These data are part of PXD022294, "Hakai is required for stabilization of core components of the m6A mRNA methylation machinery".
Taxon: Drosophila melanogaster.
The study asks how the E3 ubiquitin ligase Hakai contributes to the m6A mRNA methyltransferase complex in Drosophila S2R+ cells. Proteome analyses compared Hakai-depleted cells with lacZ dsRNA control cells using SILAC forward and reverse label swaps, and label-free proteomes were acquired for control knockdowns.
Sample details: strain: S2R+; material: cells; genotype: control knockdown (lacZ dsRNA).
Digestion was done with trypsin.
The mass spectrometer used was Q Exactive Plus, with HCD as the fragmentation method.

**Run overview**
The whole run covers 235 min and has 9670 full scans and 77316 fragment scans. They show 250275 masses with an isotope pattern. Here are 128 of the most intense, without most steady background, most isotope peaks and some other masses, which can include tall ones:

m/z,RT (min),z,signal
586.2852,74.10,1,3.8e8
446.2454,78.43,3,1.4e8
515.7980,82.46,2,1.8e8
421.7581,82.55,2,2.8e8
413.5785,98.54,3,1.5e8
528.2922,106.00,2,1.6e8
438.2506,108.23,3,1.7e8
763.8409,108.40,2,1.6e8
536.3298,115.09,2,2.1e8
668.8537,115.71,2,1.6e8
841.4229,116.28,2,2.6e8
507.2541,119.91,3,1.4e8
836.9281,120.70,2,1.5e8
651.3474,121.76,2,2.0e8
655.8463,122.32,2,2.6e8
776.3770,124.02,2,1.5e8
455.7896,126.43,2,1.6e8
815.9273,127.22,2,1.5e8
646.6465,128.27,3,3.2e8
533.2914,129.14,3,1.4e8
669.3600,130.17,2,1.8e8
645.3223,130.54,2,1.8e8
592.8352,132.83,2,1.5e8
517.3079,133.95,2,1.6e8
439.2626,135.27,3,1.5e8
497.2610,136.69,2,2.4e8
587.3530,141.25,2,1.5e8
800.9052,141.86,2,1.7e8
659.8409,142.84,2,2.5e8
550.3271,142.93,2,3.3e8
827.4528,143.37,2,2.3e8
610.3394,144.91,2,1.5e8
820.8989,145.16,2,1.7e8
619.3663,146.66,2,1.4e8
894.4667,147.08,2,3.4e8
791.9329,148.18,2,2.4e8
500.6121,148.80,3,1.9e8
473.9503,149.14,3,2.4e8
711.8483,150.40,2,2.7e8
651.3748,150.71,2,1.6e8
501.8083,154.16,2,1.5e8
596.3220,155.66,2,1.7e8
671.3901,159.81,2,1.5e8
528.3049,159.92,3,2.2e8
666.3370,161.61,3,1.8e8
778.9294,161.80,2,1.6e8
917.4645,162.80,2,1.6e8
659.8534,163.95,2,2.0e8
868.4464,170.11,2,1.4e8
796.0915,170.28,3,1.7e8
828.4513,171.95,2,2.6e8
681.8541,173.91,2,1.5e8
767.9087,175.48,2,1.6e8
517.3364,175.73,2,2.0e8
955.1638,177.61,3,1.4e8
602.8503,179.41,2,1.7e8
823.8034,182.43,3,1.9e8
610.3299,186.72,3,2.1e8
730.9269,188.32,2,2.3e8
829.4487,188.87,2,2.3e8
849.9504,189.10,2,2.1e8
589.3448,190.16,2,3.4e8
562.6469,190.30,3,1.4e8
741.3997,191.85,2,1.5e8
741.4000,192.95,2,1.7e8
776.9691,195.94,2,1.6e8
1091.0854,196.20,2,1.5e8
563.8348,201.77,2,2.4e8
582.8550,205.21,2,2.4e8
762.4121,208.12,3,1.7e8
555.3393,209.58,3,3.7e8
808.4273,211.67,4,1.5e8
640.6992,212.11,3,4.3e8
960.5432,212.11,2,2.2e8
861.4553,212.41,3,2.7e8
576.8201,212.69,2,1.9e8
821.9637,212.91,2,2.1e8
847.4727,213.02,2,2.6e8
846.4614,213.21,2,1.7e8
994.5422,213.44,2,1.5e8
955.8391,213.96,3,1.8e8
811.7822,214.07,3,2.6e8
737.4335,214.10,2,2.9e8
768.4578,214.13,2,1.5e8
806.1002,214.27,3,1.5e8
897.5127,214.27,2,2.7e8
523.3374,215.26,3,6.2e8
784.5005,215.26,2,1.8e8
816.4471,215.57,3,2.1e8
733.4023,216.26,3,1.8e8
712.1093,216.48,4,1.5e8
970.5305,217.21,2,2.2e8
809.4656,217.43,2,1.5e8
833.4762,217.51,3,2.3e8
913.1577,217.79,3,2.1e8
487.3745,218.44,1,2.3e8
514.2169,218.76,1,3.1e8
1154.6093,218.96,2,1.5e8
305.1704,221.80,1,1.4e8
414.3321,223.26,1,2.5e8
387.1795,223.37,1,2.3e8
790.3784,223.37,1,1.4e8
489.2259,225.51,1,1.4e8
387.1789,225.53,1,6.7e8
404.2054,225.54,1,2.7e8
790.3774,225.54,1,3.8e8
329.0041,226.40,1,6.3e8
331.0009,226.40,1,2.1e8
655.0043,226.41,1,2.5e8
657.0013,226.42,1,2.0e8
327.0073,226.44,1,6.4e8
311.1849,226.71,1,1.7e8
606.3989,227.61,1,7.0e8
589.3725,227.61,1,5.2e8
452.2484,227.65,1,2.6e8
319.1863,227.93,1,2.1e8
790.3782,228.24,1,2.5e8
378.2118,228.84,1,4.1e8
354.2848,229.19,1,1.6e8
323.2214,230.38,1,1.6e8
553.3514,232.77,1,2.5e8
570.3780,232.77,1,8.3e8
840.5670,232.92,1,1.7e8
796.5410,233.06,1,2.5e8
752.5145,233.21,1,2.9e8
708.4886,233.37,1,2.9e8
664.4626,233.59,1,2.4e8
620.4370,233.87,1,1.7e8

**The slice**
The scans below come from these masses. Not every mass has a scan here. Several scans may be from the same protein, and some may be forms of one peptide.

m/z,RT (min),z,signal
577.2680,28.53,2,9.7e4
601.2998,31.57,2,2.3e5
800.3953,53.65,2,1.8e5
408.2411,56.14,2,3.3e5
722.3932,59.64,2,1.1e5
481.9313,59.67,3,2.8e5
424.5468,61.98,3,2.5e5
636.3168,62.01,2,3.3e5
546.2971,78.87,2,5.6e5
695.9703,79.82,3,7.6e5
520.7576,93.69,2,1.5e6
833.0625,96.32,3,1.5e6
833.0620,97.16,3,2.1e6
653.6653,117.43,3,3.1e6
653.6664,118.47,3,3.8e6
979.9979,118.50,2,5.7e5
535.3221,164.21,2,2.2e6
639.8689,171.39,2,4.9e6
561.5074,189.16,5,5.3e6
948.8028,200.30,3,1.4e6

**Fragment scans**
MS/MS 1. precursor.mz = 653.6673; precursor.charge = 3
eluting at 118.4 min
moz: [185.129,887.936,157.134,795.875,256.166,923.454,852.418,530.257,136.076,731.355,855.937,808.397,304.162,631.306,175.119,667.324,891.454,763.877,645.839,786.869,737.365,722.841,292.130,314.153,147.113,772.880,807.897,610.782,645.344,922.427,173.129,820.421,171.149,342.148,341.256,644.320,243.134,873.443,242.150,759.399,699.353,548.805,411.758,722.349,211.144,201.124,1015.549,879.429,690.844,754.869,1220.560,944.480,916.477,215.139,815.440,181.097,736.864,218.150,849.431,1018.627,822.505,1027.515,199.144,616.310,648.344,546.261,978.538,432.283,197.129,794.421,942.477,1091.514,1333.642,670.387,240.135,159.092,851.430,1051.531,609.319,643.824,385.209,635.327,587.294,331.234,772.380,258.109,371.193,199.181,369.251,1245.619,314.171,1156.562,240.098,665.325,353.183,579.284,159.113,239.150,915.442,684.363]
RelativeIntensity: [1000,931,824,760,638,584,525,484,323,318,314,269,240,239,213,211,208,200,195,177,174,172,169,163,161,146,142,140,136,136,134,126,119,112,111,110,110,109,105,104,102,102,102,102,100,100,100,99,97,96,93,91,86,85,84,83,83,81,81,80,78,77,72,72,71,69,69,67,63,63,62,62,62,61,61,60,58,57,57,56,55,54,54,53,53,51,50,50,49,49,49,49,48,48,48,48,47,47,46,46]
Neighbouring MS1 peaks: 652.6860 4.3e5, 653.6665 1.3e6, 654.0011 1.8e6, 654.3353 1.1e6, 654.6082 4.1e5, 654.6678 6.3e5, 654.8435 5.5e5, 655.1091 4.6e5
Possible sequences:
  IAALEQLEM[+15.9949]ANKTPEER	0.99
From: Protein associated with topo II related - 1, isoform A (Patr-1, Q9VEN9)
Annotation: [(157.134, "a2"), (175.119, "y1"), (185.129, "b2"), (215.139, "LE-CO internal"), (240.098, "EQ-H2O internal"), (242.150, "QL internal"), (243.134, "LE internal"), (256.166, "b3"), (258.109, "EQ internal"), (304.162, "y2"), (314.171, "ALE internal"), (341.256, "a4"), (353.183, "LEQ-H2O internal"), (369.251, "b4"), (371.193, "LEQ internal"), (385.209, "AALE internal"), (530.257, "y4"), (546.261, "y9 2+"), (609.319, "b6-NH3"), (610.782, "y10 2+"), (631.306, "y5"), (635.327, "y11-CH4SO 2+"), (667.324, "y11 2+"), (699.353, "y12-CH4SO 2+"), (722.349, "y12-H2O 2+"), (722.841, "y12-NH3 2+"), (731.355, "y12 2+"), (759.399, "y6"), (763.877, "y13-CH4SO 2+"), (786.869, "y13-H2O 2+"), (795.875, "y13 2+"), (820.421, "y14-CH4SO 2+"), (852.418, "y14 2+"), (855.937, "y15-CH4SO 2+"), (873.443, "y7"), (879.429, "y15-NH3 2+"), (887.936, "y15 2+"), (891.454, "y16-CH4SO 2+"), (923.454, "y16 2+"), (944.480, "y8"), (1027.515, "y9-CH4SO"), (1091.514, "y9"), (1156.562, "y10-CH4SO"), (1220.560, "y10"), (1333.642, "y11")]

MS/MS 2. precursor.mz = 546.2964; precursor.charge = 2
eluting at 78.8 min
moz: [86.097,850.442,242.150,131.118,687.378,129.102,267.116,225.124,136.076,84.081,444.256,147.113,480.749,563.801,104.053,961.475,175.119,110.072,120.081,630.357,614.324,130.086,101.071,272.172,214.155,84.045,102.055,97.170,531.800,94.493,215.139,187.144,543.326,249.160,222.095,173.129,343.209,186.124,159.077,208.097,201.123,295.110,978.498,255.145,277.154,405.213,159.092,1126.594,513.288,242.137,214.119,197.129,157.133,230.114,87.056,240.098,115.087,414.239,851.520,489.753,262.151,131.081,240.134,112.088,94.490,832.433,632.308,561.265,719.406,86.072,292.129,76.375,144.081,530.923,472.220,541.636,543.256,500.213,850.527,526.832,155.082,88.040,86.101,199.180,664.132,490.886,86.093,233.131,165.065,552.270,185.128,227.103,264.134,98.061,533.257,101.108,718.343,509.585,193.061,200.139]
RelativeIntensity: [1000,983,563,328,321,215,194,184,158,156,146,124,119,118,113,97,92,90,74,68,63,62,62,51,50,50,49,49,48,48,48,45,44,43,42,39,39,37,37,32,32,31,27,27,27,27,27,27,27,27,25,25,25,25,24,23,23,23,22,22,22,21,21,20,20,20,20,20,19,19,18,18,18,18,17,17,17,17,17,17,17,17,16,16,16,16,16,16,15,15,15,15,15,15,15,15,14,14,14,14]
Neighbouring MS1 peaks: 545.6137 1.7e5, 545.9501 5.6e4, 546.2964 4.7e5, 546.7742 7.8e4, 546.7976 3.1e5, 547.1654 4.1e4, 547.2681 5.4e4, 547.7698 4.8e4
Possible sequences:
  LQYGSVTAPR	0.99
From: Protein associated with topo II related - 1, isoform A (Patr-1, Q9VEN9)
Annotation: [(84.045, "Q-NH3 immonium"), (86.097, "L/I immonium"), (101.071, "Q immonium"), (112.088, "R-NH3 immonium"), (136.076, "Y immonium"), (173.129, "VT-CO internal"), (175.119, "y1"), (201.123, "VT internal"), (214.155, "a2"), (225.124, "b2-NH3"), (242.150, "b2"), (255.145, "y2-NH3"), (264.134, "QY-CO internal"), (272.172, "y2"), (292.129, "QY internal"), (343.209, "y3"), (405.213, "b3"), (444.256, "y4"), (480.749, "y9-H2O 2+"), (489.753, "y9 2+"), (543.326, "y5"), (630.357, "y6"), (687.378, "y7"), (832.433, "y8-H2O"), (850.442, "y8"), (961.475, "y9-NH3"), (978.498, "y9")]

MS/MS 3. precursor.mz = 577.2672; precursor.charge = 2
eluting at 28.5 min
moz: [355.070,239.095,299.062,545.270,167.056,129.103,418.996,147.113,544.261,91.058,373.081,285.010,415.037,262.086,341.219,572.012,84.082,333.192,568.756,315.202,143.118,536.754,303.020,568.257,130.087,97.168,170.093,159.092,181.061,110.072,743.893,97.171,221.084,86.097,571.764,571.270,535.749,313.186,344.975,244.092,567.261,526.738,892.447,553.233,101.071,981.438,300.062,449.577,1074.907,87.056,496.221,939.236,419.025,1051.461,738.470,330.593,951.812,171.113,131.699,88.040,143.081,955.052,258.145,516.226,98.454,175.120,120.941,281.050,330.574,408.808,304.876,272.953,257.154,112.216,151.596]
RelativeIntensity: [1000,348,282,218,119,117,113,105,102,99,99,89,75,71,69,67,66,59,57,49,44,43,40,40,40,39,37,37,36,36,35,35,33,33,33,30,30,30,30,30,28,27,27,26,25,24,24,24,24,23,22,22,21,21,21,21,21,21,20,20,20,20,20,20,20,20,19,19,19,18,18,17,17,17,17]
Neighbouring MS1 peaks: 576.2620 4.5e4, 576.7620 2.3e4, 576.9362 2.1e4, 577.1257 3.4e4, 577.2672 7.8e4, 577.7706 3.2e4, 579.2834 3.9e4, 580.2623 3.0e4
Possible sequences: no peptide assigned

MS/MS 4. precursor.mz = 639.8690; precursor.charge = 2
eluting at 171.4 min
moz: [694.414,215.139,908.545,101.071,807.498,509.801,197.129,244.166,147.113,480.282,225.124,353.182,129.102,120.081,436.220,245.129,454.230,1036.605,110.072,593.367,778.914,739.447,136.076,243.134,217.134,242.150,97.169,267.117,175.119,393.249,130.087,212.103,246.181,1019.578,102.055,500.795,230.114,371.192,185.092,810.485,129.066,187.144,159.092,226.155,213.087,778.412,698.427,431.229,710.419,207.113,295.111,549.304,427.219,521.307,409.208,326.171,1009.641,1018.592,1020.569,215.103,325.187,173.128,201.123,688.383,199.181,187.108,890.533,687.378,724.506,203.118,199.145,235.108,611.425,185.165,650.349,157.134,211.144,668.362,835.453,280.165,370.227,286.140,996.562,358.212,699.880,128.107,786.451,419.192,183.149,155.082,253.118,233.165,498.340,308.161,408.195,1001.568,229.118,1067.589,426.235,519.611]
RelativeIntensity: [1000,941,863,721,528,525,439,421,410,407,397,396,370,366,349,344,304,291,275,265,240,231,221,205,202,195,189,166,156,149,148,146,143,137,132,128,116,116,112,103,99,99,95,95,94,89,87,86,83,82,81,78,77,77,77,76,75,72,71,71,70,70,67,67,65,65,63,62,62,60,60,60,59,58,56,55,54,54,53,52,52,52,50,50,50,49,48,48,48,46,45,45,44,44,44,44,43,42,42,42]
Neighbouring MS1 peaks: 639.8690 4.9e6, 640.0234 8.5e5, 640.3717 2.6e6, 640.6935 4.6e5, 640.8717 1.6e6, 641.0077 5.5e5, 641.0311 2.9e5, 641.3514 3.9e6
Possible sequences:
  ELQTLTLSFVK	0.99
From: Man(5)GlcNAc(2)-PP-dolichol translocation protein RFT1 (CG3149, Q9Y123)
Annotation: [(101.071, "Q immonium"), (102.055, "a1"), (120.081, "F immonium"), (129.102, "y1-H2O"), (130.087, "y1-NH3"), (147.113, "y1"), (173.128, "LS-CO internal"), (201.123, "LS internal"), (207.113, "SF-CO internal"), (212.103, "QT-H2O internal"), (215.139, "a2"), (225.124, "b2-H2O"), (230.114, "QT internal"), (235.108, "SF internal"), (242.150, "LQ internal"), (243.134, "b2"), (246.181, "y2"), (353.182, "b3-H2O"), (371.192, "b3"), (393.249, "y3"), (454.230, "b4-H2O"), (480.282, "y4"), (509.801, "y9-H2O 2+"), (593.367, "y5"), (668.362, "b6-H2O"), (694.414, "y6"), (807.498, "y7"), (890.533, "y8-H2O"), (908.545, "y8"), (1018.592, "y9-H2O"), (1019.578, "y9-NH3"), (1036.605, "y9")]

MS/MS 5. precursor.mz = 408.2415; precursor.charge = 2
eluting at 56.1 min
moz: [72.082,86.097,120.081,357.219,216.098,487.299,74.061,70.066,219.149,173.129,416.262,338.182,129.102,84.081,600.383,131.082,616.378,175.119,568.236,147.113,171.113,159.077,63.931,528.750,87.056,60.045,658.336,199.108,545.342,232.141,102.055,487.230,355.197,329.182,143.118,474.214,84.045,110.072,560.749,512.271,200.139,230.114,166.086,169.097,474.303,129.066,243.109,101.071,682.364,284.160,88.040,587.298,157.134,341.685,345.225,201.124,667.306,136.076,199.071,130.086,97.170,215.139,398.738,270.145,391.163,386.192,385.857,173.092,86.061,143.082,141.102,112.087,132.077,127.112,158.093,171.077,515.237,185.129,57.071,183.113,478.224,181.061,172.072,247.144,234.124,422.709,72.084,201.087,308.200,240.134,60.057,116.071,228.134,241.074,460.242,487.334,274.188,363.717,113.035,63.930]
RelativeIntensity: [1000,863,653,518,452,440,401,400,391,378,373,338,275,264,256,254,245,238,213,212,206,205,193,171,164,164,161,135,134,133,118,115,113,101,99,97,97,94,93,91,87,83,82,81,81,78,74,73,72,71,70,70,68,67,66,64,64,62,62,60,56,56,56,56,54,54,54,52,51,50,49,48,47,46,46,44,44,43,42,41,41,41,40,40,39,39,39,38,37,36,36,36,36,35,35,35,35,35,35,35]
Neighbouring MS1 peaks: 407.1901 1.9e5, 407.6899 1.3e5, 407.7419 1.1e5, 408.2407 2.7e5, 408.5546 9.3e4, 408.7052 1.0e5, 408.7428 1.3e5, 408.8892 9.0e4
Possible sequences:
  TNLAAAVR	0.99
From: LD29489p (Dmel\CG1965, Q9VI54)
Annotation: [(72.082, "V immonium"), (74.061, "a1"), (86.097, "L/I immonium"), (87.056, "N immonium"), (112.087, "R-NH3 immonium"), (158.093, "y1-NH3"), (175.119, "y1"), (199.071, "b2-NH3"), (216.098, "b2"), (274.188, "y2"), (329.182, "b3"), (345.225, "y3"), (416.262, "y4"), (487.299, "y5"), (600.383, "y6")]
Likely also present: SAAIAC[+125.0477]R (2+), giving b2 159.077, b3 230.114, y3 474.214, y4 587.298, y5 658.336

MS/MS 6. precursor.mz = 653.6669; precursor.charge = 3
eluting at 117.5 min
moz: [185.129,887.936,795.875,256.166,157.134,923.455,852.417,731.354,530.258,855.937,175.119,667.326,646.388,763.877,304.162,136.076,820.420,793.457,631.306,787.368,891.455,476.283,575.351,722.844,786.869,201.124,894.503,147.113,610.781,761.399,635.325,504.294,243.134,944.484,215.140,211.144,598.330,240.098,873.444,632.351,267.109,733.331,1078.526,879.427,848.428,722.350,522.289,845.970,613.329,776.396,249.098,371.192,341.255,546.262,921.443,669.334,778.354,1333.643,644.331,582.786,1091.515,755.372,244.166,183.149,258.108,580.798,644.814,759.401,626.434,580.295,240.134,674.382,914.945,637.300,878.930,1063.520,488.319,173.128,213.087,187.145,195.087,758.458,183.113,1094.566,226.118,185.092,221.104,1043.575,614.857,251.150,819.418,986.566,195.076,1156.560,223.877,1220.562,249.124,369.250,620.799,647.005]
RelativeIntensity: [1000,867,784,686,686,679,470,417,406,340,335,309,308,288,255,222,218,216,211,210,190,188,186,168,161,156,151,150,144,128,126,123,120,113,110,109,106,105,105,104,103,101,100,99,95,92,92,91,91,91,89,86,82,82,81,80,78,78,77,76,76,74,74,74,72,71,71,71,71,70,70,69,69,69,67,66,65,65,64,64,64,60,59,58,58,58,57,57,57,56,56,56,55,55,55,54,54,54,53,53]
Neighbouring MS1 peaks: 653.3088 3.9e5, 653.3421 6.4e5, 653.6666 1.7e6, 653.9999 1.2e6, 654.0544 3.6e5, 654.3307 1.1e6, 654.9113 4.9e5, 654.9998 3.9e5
Same precursor as scan 1. Shared peaks include that scan's y10 2+, y11, y11 2+, y12 2+, y13 2+, y14 2+, y15 2+ and y16 2+.
Possible sequences:
  IAALEQLEM[+15.9949]ANKTPEER	0.99
From: Protein associated with topo II related - 1, isoform A (Patr-1, Q9VEN9)
Annotation: [(157.134, "a2"), (175.119, "y1"), (185.129, "b2"), (215.140, "LE-CO internal"), (240.098, "EQ-H2O internal"), (243.134, "LE internal"), (256.166, "b3"), (258.108, "EQ internal"), (304.162, "y2"), (341.255, "a4"), (369.250, "b4"), (371.192, "LEQ internal"), (530.258, "y4"), (546.262, "y9 2+"), (610.781, "y10 2+"), (631.306, "y5"), (635.325, "y11-CH4SO 2+"), (667.326, "y11 2+"), (722.350, "y12-H2O 2+"), (722.844, "y12-NH3 2+"), (731.354, "y12 2+"), (759.401, "y6"), (763.877, "y13-CH4SO 2+"), (786.869, "y13-H2O 2+"), (787.368, "y13-NH3 2+"), (795.875, "y13 2+"), (819.418, "b15-H2O 2+"), (820.420, "y14-CH4SO 2+"), (852.417, "y14 2+"), (855.937, "y15-CH4SO 2+"), (873.444, "y7"), (878.930, "y15-H2O 2+"), (879.427, "y15-NH3 2+"), (887.936, "y15 2+"), (891.455, "y16-CH4SO 2+"), (914.945, "y16-NH3 2+"), (923.455, "y16 2+"), (944.484, "y8"), (1091.515, "y9"), (1156.560, "y10-CH4SO"), (1220.562, "y10"), (1333.643, "y11")]
Likely also present: RIAYQESSQTFAVSTLR (3+), giving y4 476.283, b4 504.294, y5 575.351, b5 632.351, y6 646.388, b6 761.399, y7 793.457, b7 848.428, y8 894.503, b9 1063.520

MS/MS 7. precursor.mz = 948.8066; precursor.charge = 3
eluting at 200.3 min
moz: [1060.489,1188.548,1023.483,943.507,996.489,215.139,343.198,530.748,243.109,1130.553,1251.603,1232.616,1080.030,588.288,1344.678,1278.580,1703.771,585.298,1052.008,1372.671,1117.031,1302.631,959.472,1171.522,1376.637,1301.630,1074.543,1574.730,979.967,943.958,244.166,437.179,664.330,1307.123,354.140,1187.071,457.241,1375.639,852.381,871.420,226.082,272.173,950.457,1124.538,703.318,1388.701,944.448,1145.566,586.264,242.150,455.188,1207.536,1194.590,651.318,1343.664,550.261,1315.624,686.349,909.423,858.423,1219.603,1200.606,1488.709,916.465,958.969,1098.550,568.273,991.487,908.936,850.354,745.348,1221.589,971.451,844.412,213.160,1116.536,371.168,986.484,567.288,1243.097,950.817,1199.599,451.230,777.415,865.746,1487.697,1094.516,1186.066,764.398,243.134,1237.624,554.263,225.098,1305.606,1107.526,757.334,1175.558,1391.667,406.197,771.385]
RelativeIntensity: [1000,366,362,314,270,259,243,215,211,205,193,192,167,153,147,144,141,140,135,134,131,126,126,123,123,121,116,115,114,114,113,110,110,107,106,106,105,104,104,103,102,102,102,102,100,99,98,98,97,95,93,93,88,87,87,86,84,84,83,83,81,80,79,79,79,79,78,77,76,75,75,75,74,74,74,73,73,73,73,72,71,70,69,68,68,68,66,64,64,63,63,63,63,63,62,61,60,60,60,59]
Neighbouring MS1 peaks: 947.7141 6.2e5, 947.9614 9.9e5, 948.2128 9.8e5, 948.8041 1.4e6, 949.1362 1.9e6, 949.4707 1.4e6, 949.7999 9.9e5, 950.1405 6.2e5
Possible sequences:
  TIQNQTISAAIESDAIQPLM[+15.9949]DHFER	0.90
From: Protein associated with topo II related - 1, isoform A (Patr-1, Q9VEN9)
Annotation: [(215.139, "b2"), (242.150, "IQ internal"), (243.109, "QN internal"), (243.134, "IE internal"), (343.198, "b3"), (371.168, "QNQ internal"), (451.230, "y3"), (457.241, "b4"), (530.748, "y8 2+"), (567.288, "b5-H2O"), (568.273, "b5-NH3"), (585.298, "b5"), (586.264, "y9-NH3 2+"), (588.288, "y4"), (651.318, "y10 2+"), (686.349, "b6"), (703.318, "y5"), (757.334, "PLM[+15.9949]DHF internal"), (850.354, "y6"), (852.381, "y14 2+"), (908.936, "y15 2+"), (944.448, "y16 2+"), (971.451, "y17-NH3 2+"), (979.967, "y17 2+"), (991.487, "y18-CH4SO 2+"), (996.489, "y8-CH4SO"), (1023.483, "y18 2+"), (1060.489, "y8"), (1080.030, "y19 2+"), (1098.550, "y20-CH4SO 2+"), (1130.553, "y20 2+"), (1171.522, "y9-NH3"), (1186.066, "y21-NH3 2+"), (1188.548, "y9"), (1194.590, "y21 2+"), (1219.603, "y22-CH4SO 2+"), (1243.097, "y22-NH3 2+"), (1251.603, "y22 2+"), (1301.630, "y10"), (1302.631, "y10 M+1"), (1307.123, "y23-NH3 2+"), (1315.624, "y23 2+"), (1372.671, "y11"), (1487.697, "y12"), (1488.709, "y12 M+1"), (1574.730, "y13"), (1703.771, "y14")]

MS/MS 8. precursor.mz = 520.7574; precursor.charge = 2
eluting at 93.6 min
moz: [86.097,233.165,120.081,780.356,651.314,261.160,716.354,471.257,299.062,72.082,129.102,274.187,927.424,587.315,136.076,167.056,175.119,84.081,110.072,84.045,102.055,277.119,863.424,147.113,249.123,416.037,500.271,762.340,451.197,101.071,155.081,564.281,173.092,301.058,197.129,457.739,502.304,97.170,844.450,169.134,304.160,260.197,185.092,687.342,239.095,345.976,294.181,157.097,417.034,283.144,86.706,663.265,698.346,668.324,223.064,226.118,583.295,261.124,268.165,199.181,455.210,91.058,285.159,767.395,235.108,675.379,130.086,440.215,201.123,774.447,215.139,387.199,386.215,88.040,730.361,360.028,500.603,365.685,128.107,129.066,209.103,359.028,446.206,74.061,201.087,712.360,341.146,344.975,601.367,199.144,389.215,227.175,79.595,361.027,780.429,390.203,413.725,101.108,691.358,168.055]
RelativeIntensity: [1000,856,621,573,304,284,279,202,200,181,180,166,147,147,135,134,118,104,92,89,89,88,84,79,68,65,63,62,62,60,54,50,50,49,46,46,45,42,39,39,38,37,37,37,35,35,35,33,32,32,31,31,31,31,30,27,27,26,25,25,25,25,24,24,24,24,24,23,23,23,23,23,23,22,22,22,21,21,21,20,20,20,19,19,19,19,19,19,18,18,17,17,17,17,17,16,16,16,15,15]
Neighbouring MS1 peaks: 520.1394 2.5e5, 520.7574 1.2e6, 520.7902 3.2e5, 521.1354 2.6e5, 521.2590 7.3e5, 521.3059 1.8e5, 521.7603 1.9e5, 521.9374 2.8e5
Possible sequences:
  LFESIM[+15.9949]ER	0.99
From: LD29489p (Dmel\CG1965, Q9VI54)
Annotation: [(84.045, "E-H2O immonium"), (86.097, "L/I immonium"), (102.055, "E immonium"), (120.081, "F immonium"), (175.119, "y1"), (201.123, "SI internal"), (233.165, "a2"), (249.123, "FE-CO internal"), (261.160, "b2"), (277.119, "FE internal"), (304.160, "y2"), (387.199, "y3-CH4SO"), (390.203, "b3"), (451.197, "y3"), (455.210, "y7-H2O 2+"), (564.281, "y4"), (587.315, "y5-CH4SO"), (651.314, "y5"), (716.354, "y6-CH4SO"), (762.340, "y6-H2O"), (780.356, "y6"), (863.424, "y7-CH4SO"), (927.424, "y7")]
Likely also present: VPQDVIDVR (2+), giving b2 197.129, y2 274.187, y3 389.215, b4 440.215, y5 601.367, b7 767.395, y7 844.450

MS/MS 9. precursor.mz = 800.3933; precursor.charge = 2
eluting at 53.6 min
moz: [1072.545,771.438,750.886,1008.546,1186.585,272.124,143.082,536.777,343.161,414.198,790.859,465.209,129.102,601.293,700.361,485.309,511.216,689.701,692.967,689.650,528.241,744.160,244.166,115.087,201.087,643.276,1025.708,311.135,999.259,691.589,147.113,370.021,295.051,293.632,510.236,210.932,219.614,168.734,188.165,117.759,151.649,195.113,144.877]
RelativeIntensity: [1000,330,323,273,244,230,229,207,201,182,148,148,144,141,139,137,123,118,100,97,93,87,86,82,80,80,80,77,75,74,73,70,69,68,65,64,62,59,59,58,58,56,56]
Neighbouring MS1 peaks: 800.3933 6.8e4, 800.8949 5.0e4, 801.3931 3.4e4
Possible sequences:
  AAEAANPQTM[+15.9949]NPQLK	0.99
From: Protein associated with topo II related - 1, isoform A (Patr-1, Q9VEN9)
Annotation: [(115.087, "a2"), (129.102, "y1-H2O"), (143.082, "b2"), (147.113, "y1"), (201.087, "AE internal"), (272.124, "b3"), (343.161, "b4"), (414.198, "b5"), (485.309, "y4"), (510.236, "b6-H2O"), (511.216, "b6-NH3"), (528.241, "b6"), (536.777, "y9 2+"), (1008.546, "y9-CH4SO"), (1072.545, "y9"), (1186.585, "y10")]

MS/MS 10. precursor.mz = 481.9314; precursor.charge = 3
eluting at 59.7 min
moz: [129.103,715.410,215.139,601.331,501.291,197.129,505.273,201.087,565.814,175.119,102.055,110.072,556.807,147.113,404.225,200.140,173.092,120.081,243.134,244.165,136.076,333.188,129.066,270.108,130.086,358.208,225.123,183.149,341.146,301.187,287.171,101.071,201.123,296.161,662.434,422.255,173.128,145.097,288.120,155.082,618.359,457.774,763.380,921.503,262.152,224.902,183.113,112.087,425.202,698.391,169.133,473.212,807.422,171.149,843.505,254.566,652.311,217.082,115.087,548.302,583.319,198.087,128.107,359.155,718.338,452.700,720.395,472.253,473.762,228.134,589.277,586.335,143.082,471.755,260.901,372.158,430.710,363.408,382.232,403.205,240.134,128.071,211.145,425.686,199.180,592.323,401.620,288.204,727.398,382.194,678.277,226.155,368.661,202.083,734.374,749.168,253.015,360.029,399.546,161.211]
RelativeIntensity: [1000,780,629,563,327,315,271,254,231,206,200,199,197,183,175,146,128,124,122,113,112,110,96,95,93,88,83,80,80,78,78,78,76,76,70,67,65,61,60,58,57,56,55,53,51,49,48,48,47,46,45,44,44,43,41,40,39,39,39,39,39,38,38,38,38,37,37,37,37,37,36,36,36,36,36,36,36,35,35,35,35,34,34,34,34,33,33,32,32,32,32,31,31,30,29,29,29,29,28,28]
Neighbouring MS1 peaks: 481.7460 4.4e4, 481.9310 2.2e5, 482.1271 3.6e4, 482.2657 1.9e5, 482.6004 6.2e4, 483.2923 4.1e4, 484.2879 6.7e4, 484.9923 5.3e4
Possible sequences:
  EIAESAKPITAASR	0.99
From: LD29489p (Dmel\CG1965, Q9VI54)
Annotation: [(102.055, "a1"), (112.087, "R-NH3 immonium"), (115.087, "AA-CO internal"), (143.082, "AA internal"), (145.097, "TA-CO internal"), (155.082, "TA-H2O internal"), (173.092, "TA internal"), (175.119, "y1"), (183.149, "PI-CO internal"), (200.140, "AK internal"), (201.087, "AE internal"), (211.145, "PI internal"), (215.139, "a2"), (217.082, "ES internal"), (225.123, "b2-H2O"), (226.155, "KP internal"), (243.134, "b2"), (262.152, "y2"), (270.108, "AES-H2O internal"), (287.171, "SAK internal"), (288.120, "AES internal"), (296.161, "b3-H2O"), (333.188, "y3"), (358.208, "y7 2+"), (359.155, "AESA internal"), (404.225, "y4"), (422.255, "y8 2+"), (425.202, "b4-H2O"), (457.774, "y9 2+"), (501.291, "y10 2+"), (505.273, "y5"), (556.807, "y11-H2O 2+"), (565.814, "y11 2+"), (592.323, "y12-H2O 2+"), (601.331, "y12 2+"), (618.359, "y6"), (715.410, "y7"), (843.505, "y8"), (921.503, "b9-H2O")]

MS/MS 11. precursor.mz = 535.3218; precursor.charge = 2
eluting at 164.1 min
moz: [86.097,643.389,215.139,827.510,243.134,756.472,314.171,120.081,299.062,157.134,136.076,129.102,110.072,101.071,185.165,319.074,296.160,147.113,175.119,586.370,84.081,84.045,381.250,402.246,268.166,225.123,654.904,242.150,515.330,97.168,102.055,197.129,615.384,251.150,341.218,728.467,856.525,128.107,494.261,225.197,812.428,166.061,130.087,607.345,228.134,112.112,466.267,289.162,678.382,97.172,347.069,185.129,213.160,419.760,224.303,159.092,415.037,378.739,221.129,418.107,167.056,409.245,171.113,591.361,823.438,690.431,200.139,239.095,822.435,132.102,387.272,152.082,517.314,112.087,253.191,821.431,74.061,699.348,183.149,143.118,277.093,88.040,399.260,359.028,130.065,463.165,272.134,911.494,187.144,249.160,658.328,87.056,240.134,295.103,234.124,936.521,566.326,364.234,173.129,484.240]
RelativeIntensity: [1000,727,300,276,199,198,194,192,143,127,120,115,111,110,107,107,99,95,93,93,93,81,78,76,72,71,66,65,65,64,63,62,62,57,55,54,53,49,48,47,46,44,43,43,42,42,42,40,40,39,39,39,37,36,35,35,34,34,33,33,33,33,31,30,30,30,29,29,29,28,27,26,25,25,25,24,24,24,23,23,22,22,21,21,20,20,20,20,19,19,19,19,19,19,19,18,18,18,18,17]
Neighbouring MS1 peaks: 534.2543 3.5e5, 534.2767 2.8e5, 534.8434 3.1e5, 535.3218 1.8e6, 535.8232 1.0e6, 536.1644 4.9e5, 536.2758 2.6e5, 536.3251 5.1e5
Possible sequences:
  ELAIGALLNR	0.99
From: LD29489p (Dmel\CG1965, Q9VI54)
Annotation: [(84.045, "E-H2O immonium"), (86.097, "L/I immonium"), (87.056, "N immonium"), (102.055, "a1"), (112.087, "R-NH3 immonium"), (143.118, "IG-CO internal"), (157.134, "LA-CO internal"), (171.113, "IG internal"), (175.119, "y1"), (185.129, "LA internal"), (200.139, "LN-CO internal"), (215.139, "a2"), (225.123, "b2-H2O"), (228.134, "LN internal"), (242.150, "AIG internal"), (243.134, "b2"), (272.134, "y2-NH3"), (289.162, "y2"), (296.160, "b3-H2O"), (314.171, "b3"), (341.218, "LLN internal"), (378.739, "y7 2+"), (402.246, "y3"), (409.245, "b4-H2O"), (466.267, "b5-H2O"), (515.330, "y4"), (586.370, "y5"), (643.389, "y6"), (756.472, "y7"), (827.510, "y8")]

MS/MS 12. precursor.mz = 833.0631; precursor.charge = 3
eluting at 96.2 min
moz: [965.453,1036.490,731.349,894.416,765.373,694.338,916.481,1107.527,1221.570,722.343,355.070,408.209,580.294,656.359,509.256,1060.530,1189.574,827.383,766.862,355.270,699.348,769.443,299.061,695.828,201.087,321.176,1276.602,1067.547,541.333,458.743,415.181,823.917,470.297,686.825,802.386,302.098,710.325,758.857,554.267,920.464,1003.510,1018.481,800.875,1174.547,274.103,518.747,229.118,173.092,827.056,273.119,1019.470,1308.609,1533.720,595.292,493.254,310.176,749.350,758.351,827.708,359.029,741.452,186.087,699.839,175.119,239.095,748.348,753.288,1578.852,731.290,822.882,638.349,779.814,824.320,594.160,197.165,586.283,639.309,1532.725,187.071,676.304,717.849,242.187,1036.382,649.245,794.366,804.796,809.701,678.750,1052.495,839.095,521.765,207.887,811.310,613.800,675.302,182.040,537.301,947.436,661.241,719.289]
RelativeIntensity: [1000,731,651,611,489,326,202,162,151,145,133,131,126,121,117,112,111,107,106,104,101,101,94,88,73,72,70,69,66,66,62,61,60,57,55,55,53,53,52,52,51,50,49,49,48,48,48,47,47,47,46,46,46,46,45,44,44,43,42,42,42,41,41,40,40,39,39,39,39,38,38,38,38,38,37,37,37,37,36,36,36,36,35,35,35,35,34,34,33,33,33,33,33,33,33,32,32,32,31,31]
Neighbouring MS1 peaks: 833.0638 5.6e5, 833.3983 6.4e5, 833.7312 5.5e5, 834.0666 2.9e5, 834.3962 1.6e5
Possible sequences:
  KIIDADIM[+15.9949]SGESNAAAEANATSSSK	0.99
From: Protein associated with topo II related - 1, isoform A (Patr-1, Q9VEN9)
Annotation: [(173.092, "AT internal"), (186.087, "NA internal"), (187.071, "DA internal"), (201.087, "AE internal"), (229.118, "ID internal"), (242.187, "b2"), (273.119, "SNA internal"), (274.103, "SGE internal"), (302.098, "DAD internal"), (321.176, "y3"), (355.270, "b3"), (408.209, "y4"), (415.181, "IDAD internal"), (458.743, "b8 2+"), (470.297, "b4"), (493.254, "b9-H2O 2+"), (509.256, "y5"), (518.747, "y11 2+"), (521.765, "b10-H2O 2+"), (541.333, "b5"), (554.267, "y12 2+"), (580.294, "y6"), (586.283, "b11-H2O 2+"), (595.292, "b11 2+"), (638.349, "b6-H2O"), (656.359, "b6"), (686.825, "b13-H2O 2+"), (694.338, "y7"), (695.828, "b13 2+"), (710.325, "y15-H2O 2+"), (722.343, "b14-H2O 2+"), (731.349, "b14 2+"), (741.452, "a7"), (748.348, "y8-NH3"), (758.351, "b15-NH3 2+"), (758.857, "b15-NH3 2+ M+1"), (765.373, "y8"), (766.862, "b15 2+"), (769.443, "b7"), (802.386, "b16 2+"), (827.056, "precursor-H2O 3+"), (827.383, "precursor-NH3 3+"), (894.416, "y9"), (916.481, "b8"), (947.436, "y10-H2O"), (965.453, "y10"), (1003.510, "b9"), (1018.481, "y11-H2O"), (1019.470, "y11-NH3"), (1036.490, "y11"), (1060.530, "b10"), (1107.527, "y12"), (1189.574, "b11"), (1221.570, "y13"), (1276.602, "b12"), (1308.609, "y14"), (1532.725, "b15"), (1533.720, "b15 M+1")]

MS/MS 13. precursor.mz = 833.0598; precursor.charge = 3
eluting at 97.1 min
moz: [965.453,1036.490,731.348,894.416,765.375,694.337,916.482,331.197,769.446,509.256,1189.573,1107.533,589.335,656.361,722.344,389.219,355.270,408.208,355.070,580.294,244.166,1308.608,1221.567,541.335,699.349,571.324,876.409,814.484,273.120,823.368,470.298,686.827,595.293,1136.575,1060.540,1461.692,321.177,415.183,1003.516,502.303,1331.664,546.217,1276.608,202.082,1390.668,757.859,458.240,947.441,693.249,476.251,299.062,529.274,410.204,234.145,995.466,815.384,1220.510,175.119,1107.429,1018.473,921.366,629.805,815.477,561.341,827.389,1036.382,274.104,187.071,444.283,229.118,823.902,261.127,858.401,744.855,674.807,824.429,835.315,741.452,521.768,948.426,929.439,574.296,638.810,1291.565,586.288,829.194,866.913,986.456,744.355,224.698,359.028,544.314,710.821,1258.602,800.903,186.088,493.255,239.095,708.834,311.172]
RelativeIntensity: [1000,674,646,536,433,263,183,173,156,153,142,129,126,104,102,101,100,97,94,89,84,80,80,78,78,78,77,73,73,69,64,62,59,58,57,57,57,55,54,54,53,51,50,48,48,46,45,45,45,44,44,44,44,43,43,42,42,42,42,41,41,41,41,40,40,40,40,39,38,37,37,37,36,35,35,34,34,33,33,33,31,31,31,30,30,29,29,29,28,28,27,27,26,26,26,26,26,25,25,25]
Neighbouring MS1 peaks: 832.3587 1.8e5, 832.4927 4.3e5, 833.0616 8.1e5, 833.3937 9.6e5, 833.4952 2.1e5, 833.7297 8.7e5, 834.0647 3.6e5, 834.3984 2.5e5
The same precursor as scan 12. Shared peaks include that scan's y7, y8, y9, y10, y11, y12, y13 and y14.
Possible sequences:
  KIIDADIM[+15.9949]SGESNAAAEANATSSSK	0.99
From: Protein associated with topo II related - 1, isoform A (Patr-1, Q9VEN9)
Annotation: [(186.088, "NA internal"), (187.071, "DA internal"), (202.082, "SN internal"), (229.118, "ID internal"), (234.145, "y2"), (261.127, "IM[+15.9949] internal"), (273.120, "SNA internal"), (274.104, "SGE internal"), (321.177, "y3"), (355.270, "b3"), (408.208, "y4"), (415.183, "IDAD internal"), (470.298, "b4"), (493.255, "b9-H2O 2+"), (509.256, "y5"), (521.768, "b10-H2O 2+"), (541.335, "b5"), (580.294, "y6"), (586.288, "b11-H2O 2+"), (595.293, "b11 2+"), (629.805, "b12-H2O 2+"), (638.810, "b12 2+"), (656.361, "b6"), (686.827, "b13-H2O 2+"), (694.337, "y7"), (722.344, "b14-H2O 2+"), (731.348, "b14 2+"), (741.452, "a7"), (757.859, "b15-H2O 2+"), (765.375, "y8"), (769.446, "b7"), (827.389, "precursor-NH3 3+"), (858.401, "b17-NH3 2+"), (866.913, "b17 2+"), (876.409, "y9-H2O"), (894.416, "y9"), (916.482, "b8"), (947.441, "y10-H2O"), (948.426, "y10-NH3"), (965.453, "y10"), (986.456, "b20-NH3 2+"), (1003.516, "b9"), (1018.473, "y11-H2O"), (1036.490, "y11"), (1060.540, "b10"), (1107.533, "y12"), (1189.573, "b11"), (1221.567, "y13"), (1258.602, "b12-H2O"), (1276.608, "b12"), (1291.565, "y14-NH3"), (1308.608, "y14"), (1461.692, "b14")]

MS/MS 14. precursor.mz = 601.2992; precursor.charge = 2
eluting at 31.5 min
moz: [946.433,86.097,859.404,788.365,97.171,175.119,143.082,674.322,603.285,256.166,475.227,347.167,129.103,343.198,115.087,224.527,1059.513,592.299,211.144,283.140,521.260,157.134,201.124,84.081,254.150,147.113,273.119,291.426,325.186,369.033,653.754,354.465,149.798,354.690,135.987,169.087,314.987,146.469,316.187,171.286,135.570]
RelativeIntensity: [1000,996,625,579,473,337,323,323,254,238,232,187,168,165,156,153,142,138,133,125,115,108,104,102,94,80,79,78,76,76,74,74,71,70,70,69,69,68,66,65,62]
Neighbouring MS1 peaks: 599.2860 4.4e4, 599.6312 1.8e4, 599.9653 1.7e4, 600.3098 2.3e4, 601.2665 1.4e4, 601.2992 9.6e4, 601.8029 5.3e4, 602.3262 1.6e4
Possible sequences:
  AALSANAQQGDR	0.99
From: Man(5)GlcNAc(2)-PP-dolichol translocation protein RFT1 (CG3149, Q9Y123)
Annotation: [(86.097, "L/I immonium"), (115.087, "a2"), (143.082, "b2"), (175.119, "y1"), (201.124, "LS internal"), (256.166, "b3"), (273.119, "y2-NH3"), (325.186, "b4-H2O"), (343.198, "b4"), (347.167, "y3"), (475.227, "y4"), (521.260, "y10-H2O 2+"), (592.299, "precursor-H2O 2+"), (603.285, "y5"), (674.322, "y6"), (788.365, "y7"), (859.404, "y8"), (946.433, "y9"), (1059.513, "y10")]

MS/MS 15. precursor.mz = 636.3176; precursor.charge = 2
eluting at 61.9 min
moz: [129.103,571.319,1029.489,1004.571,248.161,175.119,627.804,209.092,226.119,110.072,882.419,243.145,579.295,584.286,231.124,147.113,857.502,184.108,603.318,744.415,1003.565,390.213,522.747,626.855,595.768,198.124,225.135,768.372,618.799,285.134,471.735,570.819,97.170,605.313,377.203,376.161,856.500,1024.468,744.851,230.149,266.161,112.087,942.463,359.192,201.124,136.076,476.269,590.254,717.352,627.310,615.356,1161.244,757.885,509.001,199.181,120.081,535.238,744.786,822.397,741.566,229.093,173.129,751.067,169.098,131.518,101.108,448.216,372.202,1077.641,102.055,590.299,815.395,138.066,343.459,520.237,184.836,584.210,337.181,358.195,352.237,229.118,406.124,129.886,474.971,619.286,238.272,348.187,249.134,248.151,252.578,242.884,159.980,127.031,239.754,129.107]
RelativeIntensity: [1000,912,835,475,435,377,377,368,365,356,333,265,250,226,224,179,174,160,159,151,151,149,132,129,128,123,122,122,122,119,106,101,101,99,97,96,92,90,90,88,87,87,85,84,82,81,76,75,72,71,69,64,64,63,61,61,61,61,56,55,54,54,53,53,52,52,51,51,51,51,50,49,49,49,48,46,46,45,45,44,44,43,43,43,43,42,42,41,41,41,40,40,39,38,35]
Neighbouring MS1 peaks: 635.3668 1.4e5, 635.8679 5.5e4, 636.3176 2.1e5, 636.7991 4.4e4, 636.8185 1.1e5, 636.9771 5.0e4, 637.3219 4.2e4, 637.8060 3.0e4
Possible sequences:
  NKFNYEVETK	0.99
From: Protein associated with topo II related - 1, isoform A (Patr-1, Q9VEN9)
Annotation: [(101.108, "K immonium"), (102.055, "E immonium"), (120.081, "F immonium"), (129.103, "y1-H2O"), (136.076, "Y immonium"), (147.113, "y1"), (225.135, "b2-H2O"), (226.119, "b2-NH3"), (230.149, "y2-H2O"), (243.145, "b2"), (248.161, "y2"), (359.192, "y3-H2O"), (372.202, "b3-H2O"), (377.203, "y3"), (390.213, "b3"), (448.216, "b7 2+"), (476.269, "y4"), (579.295, "y9 2+"), (605.313, "y5"), (627.310, "precursor-H2O 2+"), (627.804, "precursor-NH3 2+"), (768.372, "y6"), (882.419, "y7"), (1024.468, "b8"), (1029.489, "y8")]

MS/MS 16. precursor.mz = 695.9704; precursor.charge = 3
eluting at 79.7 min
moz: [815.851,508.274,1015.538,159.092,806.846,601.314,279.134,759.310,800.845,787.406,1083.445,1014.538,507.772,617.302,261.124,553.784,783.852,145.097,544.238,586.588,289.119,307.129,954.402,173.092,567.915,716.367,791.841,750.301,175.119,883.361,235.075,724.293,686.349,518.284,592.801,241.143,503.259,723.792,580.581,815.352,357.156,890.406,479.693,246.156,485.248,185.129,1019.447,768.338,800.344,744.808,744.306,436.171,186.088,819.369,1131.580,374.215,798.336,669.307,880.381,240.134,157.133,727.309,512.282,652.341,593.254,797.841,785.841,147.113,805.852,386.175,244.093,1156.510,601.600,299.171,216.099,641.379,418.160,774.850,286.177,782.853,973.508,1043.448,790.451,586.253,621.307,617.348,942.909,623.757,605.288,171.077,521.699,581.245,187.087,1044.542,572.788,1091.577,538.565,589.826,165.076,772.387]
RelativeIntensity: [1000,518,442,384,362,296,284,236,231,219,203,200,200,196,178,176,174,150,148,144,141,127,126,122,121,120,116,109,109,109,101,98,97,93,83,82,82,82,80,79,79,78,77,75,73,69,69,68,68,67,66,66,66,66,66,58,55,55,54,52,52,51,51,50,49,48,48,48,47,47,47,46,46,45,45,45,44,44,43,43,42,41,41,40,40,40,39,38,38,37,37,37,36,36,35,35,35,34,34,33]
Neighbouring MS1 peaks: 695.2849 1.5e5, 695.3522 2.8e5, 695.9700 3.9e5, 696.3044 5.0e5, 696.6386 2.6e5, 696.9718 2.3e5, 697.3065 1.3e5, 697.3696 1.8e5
Possible sequences: not identified

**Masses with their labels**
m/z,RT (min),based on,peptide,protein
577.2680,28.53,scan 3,unassigned,-
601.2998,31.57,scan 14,AALSANAQQGDR,CG3149
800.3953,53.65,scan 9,AAEAANPQTM[+15.9949]NPQLK,Patr-1
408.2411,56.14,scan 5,TNLAAAVR,LD29489p (Q9VI54)
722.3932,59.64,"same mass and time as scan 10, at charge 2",EIAESAKPITAASR,LD29489p (Q9VI54)
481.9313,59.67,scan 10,EIAESAKPITAASR,LD29489p (Q9VI54)
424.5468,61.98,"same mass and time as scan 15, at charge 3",NKFNYEVETK,Patr-1
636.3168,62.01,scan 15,NKFNYEVETK,Patr-1
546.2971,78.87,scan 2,LQYGSVTAPR,Patr-1
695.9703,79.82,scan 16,unassigned,-
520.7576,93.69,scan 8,LFESIM[+15.9949]ER,LD29489p (Q9VI54)
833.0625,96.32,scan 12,KIIDADIM[+15.9949]SGESNAAAEANATSSSK,Patr-1
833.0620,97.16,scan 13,KIIDADIM[+15.9949]SGESNAAAEANATSSSK,Patr-1
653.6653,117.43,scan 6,IAALEQLEM[+15.9949]ANKTPEER,Patr-1
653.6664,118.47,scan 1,IAALEQLEM[+15.9949]ANKTPEER,Patr-1
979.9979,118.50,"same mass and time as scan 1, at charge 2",IAALEQLEM[+15.9949]ANKTPEER,Patr-1
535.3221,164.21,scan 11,ELAIGALLNR,LD29489p (Q9VI54)
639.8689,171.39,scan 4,ELQTLTLSFVK,CG3149
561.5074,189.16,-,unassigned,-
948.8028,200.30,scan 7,TIQNQTISAAIESDAIQPLM[+15.9949]DHFER,Patr-1

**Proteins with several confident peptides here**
- Scans 1, 2, 6, 7, 9, 12, 13 and 15: 6 peptides of Protein associated with topo II related - 1, isoform A (Patr-1, Q9VEN9). These scans cover residues 632-666, 727-768 and 923-947 of its 968 residues.
- Scans 4 and 14: 2 peptides of Man(5)GlcNAc(2)-PP-dolichol translocation protein RFT1 (CG3149, Q9Y123). These scans cover residues 68-79 and 264-274 of its 556 residues.
- Scans 5, 8, 10 and 11: 4 peptides of LD29489p (Dmel\CG1965, Q9VI54). These scans cover residues 394-401, 528-541, 757-764 and 818-827 of its 905 residues.